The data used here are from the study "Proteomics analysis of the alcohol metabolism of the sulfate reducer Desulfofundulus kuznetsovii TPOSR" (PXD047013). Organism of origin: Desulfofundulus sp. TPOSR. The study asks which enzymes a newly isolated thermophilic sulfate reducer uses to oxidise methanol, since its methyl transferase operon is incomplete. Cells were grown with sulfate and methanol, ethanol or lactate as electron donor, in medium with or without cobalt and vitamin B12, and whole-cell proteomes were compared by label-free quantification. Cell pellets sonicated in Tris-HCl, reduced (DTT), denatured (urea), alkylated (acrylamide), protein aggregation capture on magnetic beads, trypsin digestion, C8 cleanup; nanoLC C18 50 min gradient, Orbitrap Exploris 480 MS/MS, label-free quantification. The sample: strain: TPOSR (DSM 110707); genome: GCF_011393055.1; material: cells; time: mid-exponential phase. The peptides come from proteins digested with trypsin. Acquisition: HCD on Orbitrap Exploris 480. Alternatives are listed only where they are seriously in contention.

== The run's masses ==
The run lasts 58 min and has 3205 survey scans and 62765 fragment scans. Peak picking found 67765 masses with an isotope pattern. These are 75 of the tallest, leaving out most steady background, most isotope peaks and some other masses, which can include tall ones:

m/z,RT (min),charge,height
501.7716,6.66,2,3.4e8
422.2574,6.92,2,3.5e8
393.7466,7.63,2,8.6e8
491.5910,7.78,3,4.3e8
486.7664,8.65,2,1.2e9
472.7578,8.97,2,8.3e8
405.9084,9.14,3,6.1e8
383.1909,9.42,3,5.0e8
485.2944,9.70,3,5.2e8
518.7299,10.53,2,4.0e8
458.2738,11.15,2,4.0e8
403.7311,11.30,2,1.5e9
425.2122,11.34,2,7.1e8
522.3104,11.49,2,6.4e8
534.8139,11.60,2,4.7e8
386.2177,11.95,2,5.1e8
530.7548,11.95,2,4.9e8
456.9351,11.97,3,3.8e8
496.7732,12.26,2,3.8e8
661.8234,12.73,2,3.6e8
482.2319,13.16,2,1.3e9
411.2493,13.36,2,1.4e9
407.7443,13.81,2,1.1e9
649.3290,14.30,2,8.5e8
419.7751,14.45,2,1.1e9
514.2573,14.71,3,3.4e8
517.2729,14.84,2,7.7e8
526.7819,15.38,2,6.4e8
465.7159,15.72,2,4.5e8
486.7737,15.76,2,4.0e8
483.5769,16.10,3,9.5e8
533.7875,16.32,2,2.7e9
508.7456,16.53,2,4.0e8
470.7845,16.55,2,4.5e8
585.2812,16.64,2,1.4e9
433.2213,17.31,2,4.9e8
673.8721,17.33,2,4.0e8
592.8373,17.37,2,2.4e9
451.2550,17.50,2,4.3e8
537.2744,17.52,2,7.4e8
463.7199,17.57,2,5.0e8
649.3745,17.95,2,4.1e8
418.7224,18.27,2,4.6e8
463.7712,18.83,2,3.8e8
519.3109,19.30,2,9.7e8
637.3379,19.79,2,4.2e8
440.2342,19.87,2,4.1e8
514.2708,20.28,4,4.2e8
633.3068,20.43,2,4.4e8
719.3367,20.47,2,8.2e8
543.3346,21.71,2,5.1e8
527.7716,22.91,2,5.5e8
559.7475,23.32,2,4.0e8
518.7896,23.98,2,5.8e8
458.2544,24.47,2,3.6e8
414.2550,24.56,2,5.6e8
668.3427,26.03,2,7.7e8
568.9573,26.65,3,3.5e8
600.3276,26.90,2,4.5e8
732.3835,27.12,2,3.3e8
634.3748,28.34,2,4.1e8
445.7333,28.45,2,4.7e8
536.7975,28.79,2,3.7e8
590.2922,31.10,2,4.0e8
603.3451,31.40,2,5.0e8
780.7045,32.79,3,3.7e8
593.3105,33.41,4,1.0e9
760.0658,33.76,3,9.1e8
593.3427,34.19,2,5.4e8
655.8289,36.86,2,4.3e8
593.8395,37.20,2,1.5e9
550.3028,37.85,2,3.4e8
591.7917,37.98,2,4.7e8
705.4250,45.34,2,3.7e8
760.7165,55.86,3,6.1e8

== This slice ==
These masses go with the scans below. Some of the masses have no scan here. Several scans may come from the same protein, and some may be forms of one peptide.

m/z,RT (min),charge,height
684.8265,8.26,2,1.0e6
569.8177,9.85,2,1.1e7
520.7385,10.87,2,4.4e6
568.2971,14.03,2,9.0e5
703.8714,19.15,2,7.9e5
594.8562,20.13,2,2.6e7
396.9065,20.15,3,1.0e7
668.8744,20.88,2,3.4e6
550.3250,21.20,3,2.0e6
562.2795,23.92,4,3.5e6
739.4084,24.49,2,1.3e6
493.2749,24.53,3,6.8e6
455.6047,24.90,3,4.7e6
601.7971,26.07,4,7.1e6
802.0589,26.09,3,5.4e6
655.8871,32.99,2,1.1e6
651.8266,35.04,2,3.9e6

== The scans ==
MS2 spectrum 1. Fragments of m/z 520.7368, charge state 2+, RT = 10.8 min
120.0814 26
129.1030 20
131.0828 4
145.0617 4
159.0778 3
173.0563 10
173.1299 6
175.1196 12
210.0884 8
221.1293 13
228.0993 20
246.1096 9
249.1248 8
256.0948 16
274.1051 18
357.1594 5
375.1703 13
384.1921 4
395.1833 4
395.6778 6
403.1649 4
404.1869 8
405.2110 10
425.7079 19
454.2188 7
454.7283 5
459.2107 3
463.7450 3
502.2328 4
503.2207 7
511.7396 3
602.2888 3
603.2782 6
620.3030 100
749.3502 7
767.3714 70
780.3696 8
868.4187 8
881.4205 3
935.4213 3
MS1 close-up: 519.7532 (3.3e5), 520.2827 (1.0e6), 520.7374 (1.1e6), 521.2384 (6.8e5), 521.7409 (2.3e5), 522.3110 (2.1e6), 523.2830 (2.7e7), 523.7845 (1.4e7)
Sequence: DGTFTNTER, probability 99%
Protein: Formate dehydrogenase (NADP) alpha subunit (SAMN02745219_03250, A0A1M6LVE9, Desulfofundulus thermosubterraneus)
Assignments:
120.08: imm. F
131.08: int GT-CO
145.06: a2
159.08: int GT
173.06: b2
175.12: y1
221.13: int TF-CO
246.11: a3
249.12: int TF
256.09: b3-H2O
274.11: b3
384.19: y6 2+
403.16: b4-H2O
405.21: y3
425.71: y7-H2O 2+
454.22: y8-H2O 2+
502.23: y4-NH3
602.29: y5-H2O
603.28: y5-NH3
620.30: y5
767.37: y6
868.42: y7

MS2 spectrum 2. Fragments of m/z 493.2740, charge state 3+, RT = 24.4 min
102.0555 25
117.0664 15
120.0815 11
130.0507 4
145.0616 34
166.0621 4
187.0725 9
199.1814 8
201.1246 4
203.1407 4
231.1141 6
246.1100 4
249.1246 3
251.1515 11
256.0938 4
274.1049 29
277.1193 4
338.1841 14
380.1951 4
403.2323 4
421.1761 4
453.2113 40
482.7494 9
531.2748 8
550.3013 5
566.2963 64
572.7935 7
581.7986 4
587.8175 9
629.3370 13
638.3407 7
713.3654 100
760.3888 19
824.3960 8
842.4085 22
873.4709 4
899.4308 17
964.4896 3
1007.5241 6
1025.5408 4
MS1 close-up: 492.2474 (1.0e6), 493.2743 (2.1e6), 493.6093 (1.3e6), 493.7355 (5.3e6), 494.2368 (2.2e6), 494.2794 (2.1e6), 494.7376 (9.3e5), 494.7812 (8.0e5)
Sequence: IHEEGERIPLTIA, probability 90%
Protein: Ferredoxin--NADP+ reductase (SAMN02745219_02205, A0A1M6I5J4, Desulfofundulus thermosubterraneus)
Assignments:
102.06: imm. E
203.14: y2
251.15: b2
380.20: b3
482.75: b8 2+
531.27: b9 2+
587.82: b10 2+
629.34: b11-H2O 2+
638.34: b11 2+
964.49: b8

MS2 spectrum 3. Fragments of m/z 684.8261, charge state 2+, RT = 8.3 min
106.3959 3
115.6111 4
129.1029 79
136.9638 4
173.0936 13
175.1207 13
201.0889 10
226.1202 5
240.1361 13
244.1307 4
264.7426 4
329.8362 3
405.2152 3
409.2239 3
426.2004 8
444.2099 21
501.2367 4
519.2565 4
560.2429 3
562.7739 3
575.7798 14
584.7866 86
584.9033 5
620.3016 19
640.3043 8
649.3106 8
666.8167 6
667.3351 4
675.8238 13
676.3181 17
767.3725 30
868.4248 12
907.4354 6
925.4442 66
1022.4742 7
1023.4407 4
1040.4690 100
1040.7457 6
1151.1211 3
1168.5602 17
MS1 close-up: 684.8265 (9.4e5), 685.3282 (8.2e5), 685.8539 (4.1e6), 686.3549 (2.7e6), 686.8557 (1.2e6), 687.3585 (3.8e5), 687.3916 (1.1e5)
Relative to scan 1, this peptide measures about 328.18 Da heavier. Shared peaks include scan 1's y1, y3, y5, y6 and y7. Moved by the same mass: scan 1's b2 to 501.24 (b5 here).
Sequence: AEKDGTFTNTER, probability 99%
Protein: Formate dehydrogenase (NADP) alpha subunit (SAMN02745219_03250, A0A1M6LVE9, Desulfofundulus thermosubterraneus)
Assignments:
173.09: a2
175.12: y1
201.09: b2
244.13: int KD
405.22: y3
426.20: b4-H2O
444.21: b4
501.24: b5
519.26: y4
575.78: y10-H2O 2+
584.79: y10 2+
620.30: y5
640.30: y11-H2O 2+
649.31: y11 2+
675.82: parent-H2O 2+
676.32: parent-NH3 2+
767.37: y6
868.42: y7
907.44: y8-H2O
925.44: y8
1022.47: y9-H2O
1023.44: y9-NH3
1040.47: y9
1168.56: y10

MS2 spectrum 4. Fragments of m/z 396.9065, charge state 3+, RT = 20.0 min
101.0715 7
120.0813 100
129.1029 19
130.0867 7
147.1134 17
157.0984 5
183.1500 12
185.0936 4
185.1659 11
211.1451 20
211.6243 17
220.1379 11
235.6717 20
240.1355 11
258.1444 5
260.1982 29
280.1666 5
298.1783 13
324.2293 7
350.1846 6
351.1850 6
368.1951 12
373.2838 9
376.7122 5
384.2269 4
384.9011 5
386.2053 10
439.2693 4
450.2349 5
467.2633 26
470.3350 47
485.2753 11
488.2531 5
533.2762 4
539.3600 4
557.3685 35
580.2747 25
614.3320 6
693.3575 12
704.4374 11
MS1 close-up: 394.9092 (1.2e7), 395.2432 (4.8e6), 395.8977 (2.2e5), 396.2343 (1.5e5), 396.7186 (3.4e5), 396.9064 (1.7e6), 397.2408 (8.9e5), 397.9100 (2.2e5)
Sequence: EKQVFSPIIK, probability 99%
Protein: Ferredoxin--NADP+ reductase (SAMN02745219_02205, A0A1M6I5J4, Desulfofundulus thermosubterraneus)
Assignments:
101.07: imm. Q
120.08: imm. F
129.10: y1-H2O
130.09: y1-NH3
147.11: y1
183.15: int PI-CO
185.09: b3-NH3 2+
211.15: int PI
235.67: y4 2+
240.14: b2-H2O
258.14: b2
260.20: y2
280.17: int SPI-H2O
298.18: int SPI
324.23: int PII
351.19: b6-H2O 2+
368.20: b3-H2O
373.28: y3
386.21: b3
467.26: b4-H2O
470.34: y4
485.28: b4
539.36: y5-H2O
557.37: y5
614.33: b5-H2O
704.44: y6

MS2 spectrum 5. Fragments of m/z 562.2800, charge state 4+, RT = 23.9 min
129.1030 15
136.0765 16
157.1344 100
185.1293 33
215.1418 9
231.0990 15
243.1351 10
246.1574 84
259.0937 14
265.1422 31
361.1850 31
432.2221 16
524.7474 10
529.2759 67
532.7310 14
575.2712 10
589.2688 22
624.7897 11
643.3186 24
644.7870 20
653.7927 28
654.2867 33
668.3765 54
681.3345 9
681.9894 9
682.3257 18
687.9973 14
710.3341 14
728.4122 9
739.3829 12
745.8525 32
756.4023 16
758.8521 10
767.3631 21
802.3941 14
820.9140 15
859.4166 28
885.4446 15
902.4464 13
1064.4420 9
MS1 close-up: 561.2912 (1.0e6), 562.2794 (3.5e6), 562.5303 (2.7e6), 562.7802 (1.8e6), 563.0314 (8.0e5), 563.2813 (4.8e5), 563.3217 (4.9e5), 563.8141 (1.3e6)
Sequence: ALEEYYGREHLEINPADAR, probability 99%
Protein: Formate dehydrogenase (NADP) alpha subunit (SAMN02745219_03250, A0A1M6LVE9, Desulfofundulus thermosubterraneus)
Assignments:
136.08: imm. Y
157.13: a2
185.13: b2
215.14: int LE-CO
231.10: int EE-CO
243.14: int LE
246.16: y2
259.09: int EE
265.14: y5 2+
361.19: y3
432.22: y4
529.28: y5
624.79: b10 2+
643.32: y6
681.33: b11 2+
688.00: y17 3+
739.38: y13 2+
745.85: b12 2+
756.40: y7
802.39: b13 2+
820.91: y14 2+
859.42: b14 2+
885.44: y8
902.45: y15 2+

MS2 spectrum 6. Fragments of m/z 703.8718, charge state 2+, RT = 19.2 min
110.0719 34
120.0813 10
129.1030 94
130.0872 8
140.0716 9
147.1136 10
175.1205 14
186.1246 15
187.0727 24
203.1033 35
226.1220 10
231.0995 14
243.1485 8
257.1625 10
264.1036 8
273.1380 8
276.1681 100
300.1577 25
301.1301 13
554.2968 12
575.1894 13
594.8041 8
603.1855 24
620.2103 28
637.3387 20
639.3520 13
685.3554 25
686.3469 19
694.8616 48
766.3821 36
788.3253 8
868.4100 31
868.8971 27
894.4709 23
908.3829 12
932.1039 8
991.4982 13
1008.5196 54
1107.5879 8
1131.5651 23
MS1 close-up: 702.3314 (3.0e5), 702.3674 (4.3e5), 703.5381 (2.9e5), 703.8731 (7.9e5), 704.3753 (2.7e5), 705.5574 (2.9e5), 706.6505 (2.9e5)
Sequence: EGLVNKEFVDTR, probability 99%
Protein: Formate dehydrogenase (NADP) alpha subunit (SAMN02745219_03250, A0A1M6LVE9, Desulfofundulus thermosubterraneus)
Assignments:
120.08: imm. F
175.12: y1
187.07: b2
243.15: int NK
276.17: y2
300.16: b3
554.30: y9 2+
637.34: y5
639.35: y11 2+
694.86: parent-H2O 2+
766.38: y6
894.47: y7
991.50: y8-NH3
1008.52: y8
1107.59: y9
1131.57: b10

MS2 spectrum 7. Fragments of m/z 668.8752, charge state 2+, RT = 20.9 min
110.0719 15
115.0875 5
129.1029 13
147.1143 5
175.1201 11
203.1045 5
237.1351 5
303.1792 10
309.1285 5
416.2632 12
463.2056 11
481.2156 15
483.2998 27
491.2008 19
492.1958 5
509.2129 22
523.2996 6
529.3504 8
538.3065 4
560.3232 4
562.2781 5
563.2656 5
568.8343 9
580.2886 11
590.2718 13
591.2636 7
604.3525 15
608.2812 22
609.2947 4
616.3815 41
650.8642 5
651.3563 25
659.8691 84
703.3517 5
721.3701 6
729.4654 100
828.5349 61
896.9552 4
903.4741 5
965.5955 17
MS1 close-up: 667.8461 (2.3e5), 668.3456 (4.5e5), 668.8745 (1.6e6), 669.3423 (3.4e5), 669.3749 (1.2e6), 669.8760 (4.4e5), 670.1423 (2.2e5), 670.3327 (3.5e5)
Sequence: EAGNHVISIIGAR, probability 99%
Protein: Ferredoxin--NADP+ reductase (SAMN02745219_02205, A0A1M6I5J4, Desulfofundulus thermosubterraneus)
Assignments:
110.07: imm. H
175.12: y1
237.14: int HV
303.18: y3
416.26: y4
481.22: a5
483.30: y9 2+
491.20: b5-H2O
509.21: b5
529.35: y5
560.32: y11-NH3 2+
568.83: y11 2+
580.29: a6
590.27: b6-H2O
604.35: y12 2+
608.28: b6
616.38: y6
659.87: parent-H2O 2+
703.35: b7-H2O
721.37: b7
729.47: y7
828.53: y8
903.47: b9-H2O
965.60: y9

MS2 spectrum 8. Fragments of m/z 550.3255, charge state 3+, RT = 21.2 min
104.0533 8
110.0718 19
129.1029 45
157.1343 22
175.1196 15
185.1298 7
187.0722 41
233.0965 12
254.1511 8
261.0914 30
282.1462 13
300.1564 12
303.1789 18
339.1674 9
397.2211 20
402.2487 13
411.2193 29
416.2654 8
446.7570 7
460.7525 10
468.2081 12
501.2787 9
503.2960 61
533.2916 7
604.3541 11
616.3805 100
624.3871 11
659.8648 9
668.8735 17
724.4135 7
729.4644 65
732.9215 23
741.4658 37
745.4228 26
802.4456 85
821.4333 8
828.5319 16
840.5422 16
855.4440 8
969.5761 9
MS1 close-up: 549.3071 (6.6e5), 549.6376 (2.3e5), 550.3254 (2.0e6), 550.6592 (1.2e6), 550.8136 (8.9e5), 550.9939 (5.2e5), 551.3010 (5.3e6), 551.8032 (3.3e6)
Relative to scan 7, the neutral mass is about 312.22 Da heavier. Shared peaks include scan 7's y1, y3, y4, y6, y7, y8 and y12 2+. Moved by the same mass: that scan's b5 to 821.43 (b8 here).
Sequence: ALKEAGNHVISIIGAR, probability 98%
Protein: Ferredoxin--NADP+ reductase (SAMN02745219_02205, A0A1M6I5J4, Desulfofundulus thermosubterraneus)
Assignments:
110.07: imm. H
157.13: a2
175.12: y1
185.13: b2
303.18: y3
411.22: b8 2+
416.27: y4
460.75: b9 2+
604.35: y12 2+
616.38: y6
659.86: y13-H2O 2+
668.87: y13 2+
724.41: y14-NH3 2+
729.46: y7
732.92: y14 2+
821.43: b8
828.53: y8
Further peaks fit a co-eluting peptide: EGLGEITVQR, charge 2, m/z 551.30; its peaks: b2 187.07, b3 300.16, y3 402.25, y4 503.30, y6 745.42, y7 802.45

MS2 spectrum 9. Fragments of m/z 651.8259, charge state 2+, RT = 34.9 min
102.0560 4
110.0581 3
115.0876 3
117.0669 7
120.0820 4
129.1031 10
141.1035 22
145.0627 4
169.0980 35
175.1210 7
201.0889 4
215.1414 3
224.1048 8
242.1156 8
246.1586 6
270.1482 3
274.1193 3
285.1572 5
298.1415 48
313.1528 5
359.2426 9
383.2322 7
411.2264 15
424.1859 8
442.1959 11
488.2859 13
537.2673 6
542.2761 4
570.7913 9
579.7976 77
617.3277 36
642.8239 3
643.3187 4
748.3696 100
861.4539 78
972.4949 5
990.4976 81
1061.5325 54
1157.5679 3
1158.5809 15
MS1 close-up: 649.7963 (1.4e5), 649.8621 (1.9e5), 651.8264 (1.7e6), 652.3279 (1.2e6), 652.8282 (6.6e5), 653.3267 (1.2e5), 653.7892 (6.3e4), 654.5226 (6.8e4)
Sequence: GSPAEIMEEIAR, probability 99%
Protein: Formate dehydrogenase (NADP) alpha subunit (SAMN02745219_03250, A0A1M6LVE9, Desulfofundulus thermosubterraneus)
Assignments:
102.06: imm. E
117.07: a2
141.10: int PA-CO
145.06: b2
169.10: int PA
175.12: y1
201.09: int AE
224.10: b3-H2O
242.12: b3
246.16: y2
285.16: a4
298.14: int PAE
313.15: b4
359.24: y3
411.23: int PAEI
424.19: b5-H2O
442.20: b5
488.29: y4
537.27: b6-H2O
570.79: y10-H2O 2+
579.80: y10 2+
617.33: y5
642.82: parent-H2O 2+
643.32: parent-NH3 2+
748.37: y6
861.45: y7
972.49: y8-H2O
990.50: y8
1061.53: y9
1158.58: y10

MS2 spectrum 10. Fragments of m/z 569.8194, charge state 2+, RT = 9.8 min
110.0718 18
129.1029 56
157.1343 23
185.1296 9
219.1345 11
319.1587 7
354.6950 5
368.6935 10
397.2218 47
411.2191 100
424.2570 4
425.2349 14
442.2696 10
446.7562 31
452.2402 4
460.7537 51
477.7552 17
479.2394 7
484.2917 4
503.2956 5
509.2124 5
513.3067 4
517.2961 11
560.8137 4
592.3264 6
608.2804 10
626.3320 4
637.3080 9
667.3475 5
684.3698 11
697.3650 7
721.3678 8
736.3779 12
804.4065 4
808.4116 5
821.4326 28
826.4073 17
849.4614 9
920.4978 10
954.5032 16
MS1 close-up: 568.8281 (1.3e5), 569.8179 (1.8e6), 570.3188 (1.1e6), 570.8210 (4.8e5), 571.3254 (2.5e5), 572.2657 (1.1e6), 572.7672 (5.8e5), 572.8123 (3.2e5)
Compared with scan 8, the neutral mass is about 510.33 Da lighter. Recurring here: that scan's b2, b8, b8 2+ and b9 2+. Shifted by that mass, divided by the ion's charge: scan 8's y7 to 219.13 (y2 here), y14 2+ to 477.76 (y9 2+ here).
Sequence: ALKEAGNHVIS, probability 99%
Protein: Ferredoxin--NADP+ reductase (SAMN02745219_02205, A0A1M6I5J4, Desulfofundulus thermosubterraneus)
Assignments:
110.07: imm. H
157.13: a2
185.13: b2
219.13: y2
411.22: b8 2+
424.26: b4-H2O
425.23: b4-NH3
442.27: b4
452.24: b9-NH3 2+
460.75: b9 2+
477.76: y9 2+
513.31: b5
517.30: b10 2+
560.81: parent-H2O 2+
626.33: y6
667.35: b7-NH3
684.37: b7
697.37: y7
804.41: b8-NH3
808.41: y8-H2O
821.43: b8
826.41: y8
920.50: b9
954.50: y9

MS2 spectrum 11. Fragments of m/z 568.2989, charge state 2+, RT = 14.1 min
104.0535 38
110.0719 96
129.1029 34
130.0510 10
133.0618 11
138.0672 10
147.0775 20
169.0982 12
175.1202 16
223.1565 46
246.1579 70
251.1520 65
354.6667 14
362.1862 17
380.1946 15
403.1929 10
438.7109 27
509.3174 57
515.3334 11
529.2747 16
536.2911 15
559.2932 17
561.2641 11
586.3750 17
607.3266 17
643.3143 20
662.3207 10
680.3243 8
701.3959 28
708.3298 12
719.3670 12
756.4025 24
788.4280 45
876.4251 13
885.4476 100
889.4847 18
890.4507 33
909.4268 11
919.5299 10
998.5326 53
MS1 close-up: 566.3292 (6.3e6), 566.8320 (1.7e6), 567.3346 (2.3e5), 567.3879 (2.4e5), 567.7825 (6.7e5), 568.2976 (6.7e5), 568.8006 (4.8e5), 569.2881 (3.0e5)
Relative to scan 5, the neutral mass is about 1110.51 Da lighter. The peaks in common include that scan's y2, y5, y6, y7 and y8.
Sequence: HLEINPADAR, probability 99%
Protein: Formate dehydrogenase (NADP) alpha subunit (SAMN02745219_03250, A0A1M6LVE9, Desulfofundulus thermosubterraneus)
Assignments:
110.07: imm. H
169.10: int PA
175.12: y1
223.16: a2
246.16: y2
251.15: b2
362.19: b3-H2O
380.19: b3
529.27: y5
559.29: parent-H2O 2+
607.33: b5
643.31: y6
756.40: y7
885.45: y8
890.45: b8
998.53: y9

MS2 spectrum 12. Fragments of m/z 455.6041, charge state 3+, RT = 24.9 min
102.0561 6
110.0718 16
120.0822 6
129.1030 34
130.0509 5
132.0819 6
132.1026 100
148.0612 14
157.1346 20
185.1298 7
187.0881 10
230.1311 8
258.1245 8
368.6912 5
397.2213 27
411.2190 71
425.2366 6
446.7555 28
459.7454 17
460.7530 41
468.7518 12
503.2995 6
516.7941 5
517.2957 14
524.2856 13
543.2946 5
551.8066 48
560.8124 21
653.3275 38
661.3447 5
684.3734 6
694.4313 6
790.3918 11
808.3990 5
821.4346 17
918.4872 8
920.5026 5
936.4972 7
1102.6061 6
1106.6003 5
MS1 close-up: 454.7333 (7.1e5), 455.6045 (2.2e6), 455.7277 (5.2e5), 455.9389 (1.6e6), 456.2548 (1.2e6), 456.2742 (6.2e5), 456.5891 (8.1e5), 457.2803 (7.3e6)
Compared with scan 10, the neutral mass is about 226.17 Da heavier. Shared peaks include scan 10's b2, b7, b8, b8 2+, b9, b9 2+ and b10 2+.
Sequence: ALKEAGNHVISII, probability 99%
Protein: Ferredoxin--NADP+ reductase (SAMN02745219_02205, A0A1M6I5J4, Desulfofundulus thermosubterraneus)
Assignments:
102.06: imm. E
110.07: imm. H
132.10: y1
157.13: a2
185.13: b2
411.22: b8 2+
460.75: b9 2+
517.30: b10 2+
551.81: b11-H2O 2+
560.81: b11 2+
684.37: b7
821.43: b8
920.50: b9
1102.61: b11-H2O

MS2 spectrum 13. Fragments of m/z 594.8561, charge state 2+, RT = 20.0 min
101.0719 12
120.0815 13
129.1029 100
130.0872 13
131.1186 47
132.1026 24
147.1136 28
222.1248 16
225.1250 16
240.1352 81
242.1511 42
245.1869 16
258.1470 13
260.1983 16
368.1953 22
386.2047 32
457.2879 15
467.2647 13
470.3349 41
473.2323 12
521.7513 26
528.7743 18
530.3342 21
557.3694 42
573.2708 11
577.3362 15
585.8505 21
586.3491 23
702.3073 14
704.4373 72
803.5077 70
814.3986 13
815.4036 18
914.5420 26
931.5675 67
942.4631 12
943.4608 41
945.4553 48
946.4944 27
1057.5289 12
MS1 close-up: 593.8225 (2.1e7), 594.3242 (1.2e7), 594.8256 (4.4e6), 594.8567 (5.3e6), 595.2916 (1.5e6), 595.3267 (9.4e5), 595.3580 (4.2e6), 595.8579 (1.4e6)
The same neutral mass as scan 4, in a different charge state and at about the same time. The peaks in common include that scan's b2, b3, y1, y2, y4, y5 and y6.
Sequence: EKQVFSPIIK, probability 99%
Protein: Ferredoxin--NADP+ reductase (SAMN02745219_02205, A0A1M6I5J4, Desulfofundulus thermosubterraneus)
Assignments:
101.07: imm. Q
120.08: imm. F
129.10: y1-H2O
130.09: y1-NH3
147.11: y1
240.14: b2-H2O
258.15: b2
260.20: y2
368.20: b3-H2O
386.20: b3
467.26: b4-H2O
470.33: y4
530.33: y9 2+
557.37: y5
585.85: parent-H2O 2+
586.35: parent-H2O 2+ M+1
704.44: y6
803.51: y7
914.54: y8-NH3
931.57: y8

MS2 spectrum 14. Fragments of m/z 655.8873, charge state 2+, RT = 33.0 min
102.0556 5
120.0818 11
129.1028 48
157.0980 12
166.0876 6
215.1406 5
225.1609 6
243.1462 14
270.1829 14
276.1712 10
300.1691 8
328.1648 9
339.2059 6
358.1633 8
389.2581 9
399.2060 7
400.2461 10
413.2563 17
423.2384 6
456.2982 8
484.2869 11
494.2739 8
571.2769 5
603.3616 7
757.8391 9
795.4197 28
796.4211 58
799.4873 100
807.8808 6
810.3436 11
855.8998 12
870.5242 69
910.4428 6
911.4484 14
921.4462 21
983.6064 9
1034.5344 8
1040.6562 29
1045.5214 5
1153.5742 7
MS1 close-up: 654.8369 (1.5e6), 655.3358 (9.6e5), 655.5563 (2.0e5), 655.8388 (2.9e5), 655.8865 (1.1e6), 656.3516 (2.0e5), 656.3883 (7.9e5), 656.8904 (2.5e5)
Sequence: GGGVGIAPVFPIAR, probability 90%
Protein: Ferredoxin--NADP+ reductase (SAMN02745219_02205, A0A1M6I5J4, Desulfofundulus thermosubterraneus)
Assignments:
120.08: imm. F
270.18: int VGI
300.17: a5
328.16: b5
339.21: int GIAP
400.25: y7 2+
423.24: b6-H2O
456.30: y4
494.27: b7-H2O
603.36: y5
799.49: y7
870.52: y8
983.61: y9

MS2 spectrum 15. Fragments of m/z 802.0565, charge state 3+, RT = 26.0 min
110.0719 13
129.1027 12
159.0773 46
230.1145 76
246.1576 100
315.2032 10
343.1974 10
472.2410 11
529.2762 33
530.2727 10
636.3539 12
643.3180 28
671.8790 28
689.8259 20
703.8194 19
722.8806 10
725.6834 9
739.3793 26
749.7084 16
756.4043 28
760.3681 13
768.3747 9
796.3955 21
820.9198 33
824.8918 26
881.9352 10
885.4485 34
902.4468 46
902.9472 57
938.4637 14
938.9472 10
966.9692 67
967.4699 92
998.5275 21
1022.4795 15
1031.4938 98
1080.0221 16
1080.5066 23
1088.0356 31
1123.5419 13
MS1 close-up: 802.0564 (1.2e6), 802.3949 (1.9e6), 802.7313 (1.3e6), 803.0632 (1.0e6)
Compared with scan 5, the neutral mass is about 158.06 Da heavier. Recurring here: scan 5's y2, y5, y6, y7, y8, y13 2+, y14 2+ and y15 2+. Moved by the same mass, divided by the ion's charge: scan 5's b10 2+ to 703.82 (b12 2+ here), b11 2+ to 760.37 (b13 2+ here), b12 2+ to 824.89 (b14 2+ here), b14 2+ to 938.46 (b16 2+ here).
Sequence: TGALEEYYGREHLEINPADAR, probability 90%
Protein: Formate dehydrogenase (NADP) alpha subunit (SAMN02745219_03250, A0A1M6LVE9, Desulfofundulus thermosubterraneus)
Assignments:
110.07: imm. H
159.08: b2
230.11: b3
246.16: y2
315.20: a4
343.20: b4
472.24: b5
529.28: y5
643.32: y6
703.82: b12 2+
739.38: y13 2+
756.40: y7
760.37: b13 2+
768.37: y20 3+
796.40: parent-NH3 3+
820.92: y14 2+
824.89: b14 2+
885.45: y8
902.45: y15 2+
902.95: y15 2+ M+1
938.46: b16 2+
966.97: y16 2+
967.47: y16 2+ M+1
998.53: y9
1022.48: b18 2+
1031.49: y17 2+
1080.02: b19 2+
1088.04: y18 2+
1123.54: y19 2+

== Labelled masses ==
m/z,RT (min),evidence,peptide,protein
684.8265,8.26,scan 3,AEKDGTFTNTER,Formate dehydrogenase (NADP) alpha subunit (A0A1M6LVE9)
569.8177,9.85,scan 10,ALKEAGNHVIS,Ferredoxin--NADP+ reductase (A0A1M6I5J4)
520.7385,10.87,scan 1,DGTFTNTER,Formate dehydrogenase (NADP) alpha subunit (A0A1M6LVE9)
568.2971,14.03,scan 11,HLEINPADAR,Formate dehydrogenase (NADP) alpha subunit (A0A1M6LVE9)
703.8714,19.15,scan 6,EGLVNKEFVDTR,Formate dehydrogenase (NADP) alpha subunit (A0A1M6LVE9)
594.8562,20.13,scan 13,EKQVFSPIIK,Ferredoxin--NADP+ reductase (A0A1M6I5J4)
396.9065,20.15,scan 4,EKQVFSPIIK,Ferredoxin--NADP+ reductase (A0A1M6I5J4)
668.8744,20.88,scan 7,EAGNHVISIIGAR,Ferredoxin--NADP+ reductase (A0A1M6I5J4)
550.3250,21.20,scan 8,ALKEAGNHVISIIGAR,Ferredoxin--NADP+ reductase (A0A1M6I5J4)
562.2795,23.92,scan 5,ALEEYYGREHLEINPADAR,Formate dehydrogenase (NADP) alpha subunit (A0A1M6LVE9)
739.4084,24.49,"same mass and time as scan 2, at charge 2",IHEEGERIPLTIA,Ferredoxin--NADP+ reductase (A0A1M6I5J4)
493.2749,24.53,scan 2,IHEEGERIPLTIA,Ferredoxin--NADP+ reductase (A0A1M6I5J4)
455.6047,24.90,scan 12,ALKEAGNHVISII,Ferredoxin--NADP+ reductase (A0A1M6I5J4)
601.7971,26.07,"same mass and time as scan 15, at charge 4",TGALEEYYGREHLEINPADAR,Formate dehydrogenase (NADP) alpha subunit (A0A1M6LVE9)
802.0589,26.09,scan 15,TGALEEYYGREHLEINPADAR,Formate dehydrogenase (NADP) alpha subunit (A0A1M6LVE9)
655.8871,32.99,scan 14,GGGVGIAPVFPIAR,Ferredoxin--NADP+ reductase (A0A1M6I5J4)
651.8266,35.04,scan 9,GSPAEIMEEIAR,Formate dehydrogenase (NADP) alpha subunit (A0A1M6LVE9)

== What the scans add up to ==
- Scans 1, 3, 5, 6, 9, 11 and 15: 7 peptides of Formate dehydrogenase (NADP) alpha subunit (SAMN02745219_03250, A0A1M6LVE9, Desulfofundulus thermosubterraneus). These scans cover residues 81-92, 293-304, 340-351 and 434-454 of its 527 residues.
- Scans 2, 4, 7, 8, 10, 12, 13 and 14: 7 peptides of Ferredoxin--NADP+ reductase (SAMN02745219_02205, A0A1M6I5J4, Desulfofundulus thermosubterraneus). These scans cover residues 6-15, 38-50 and 105-134 of its 283 residues.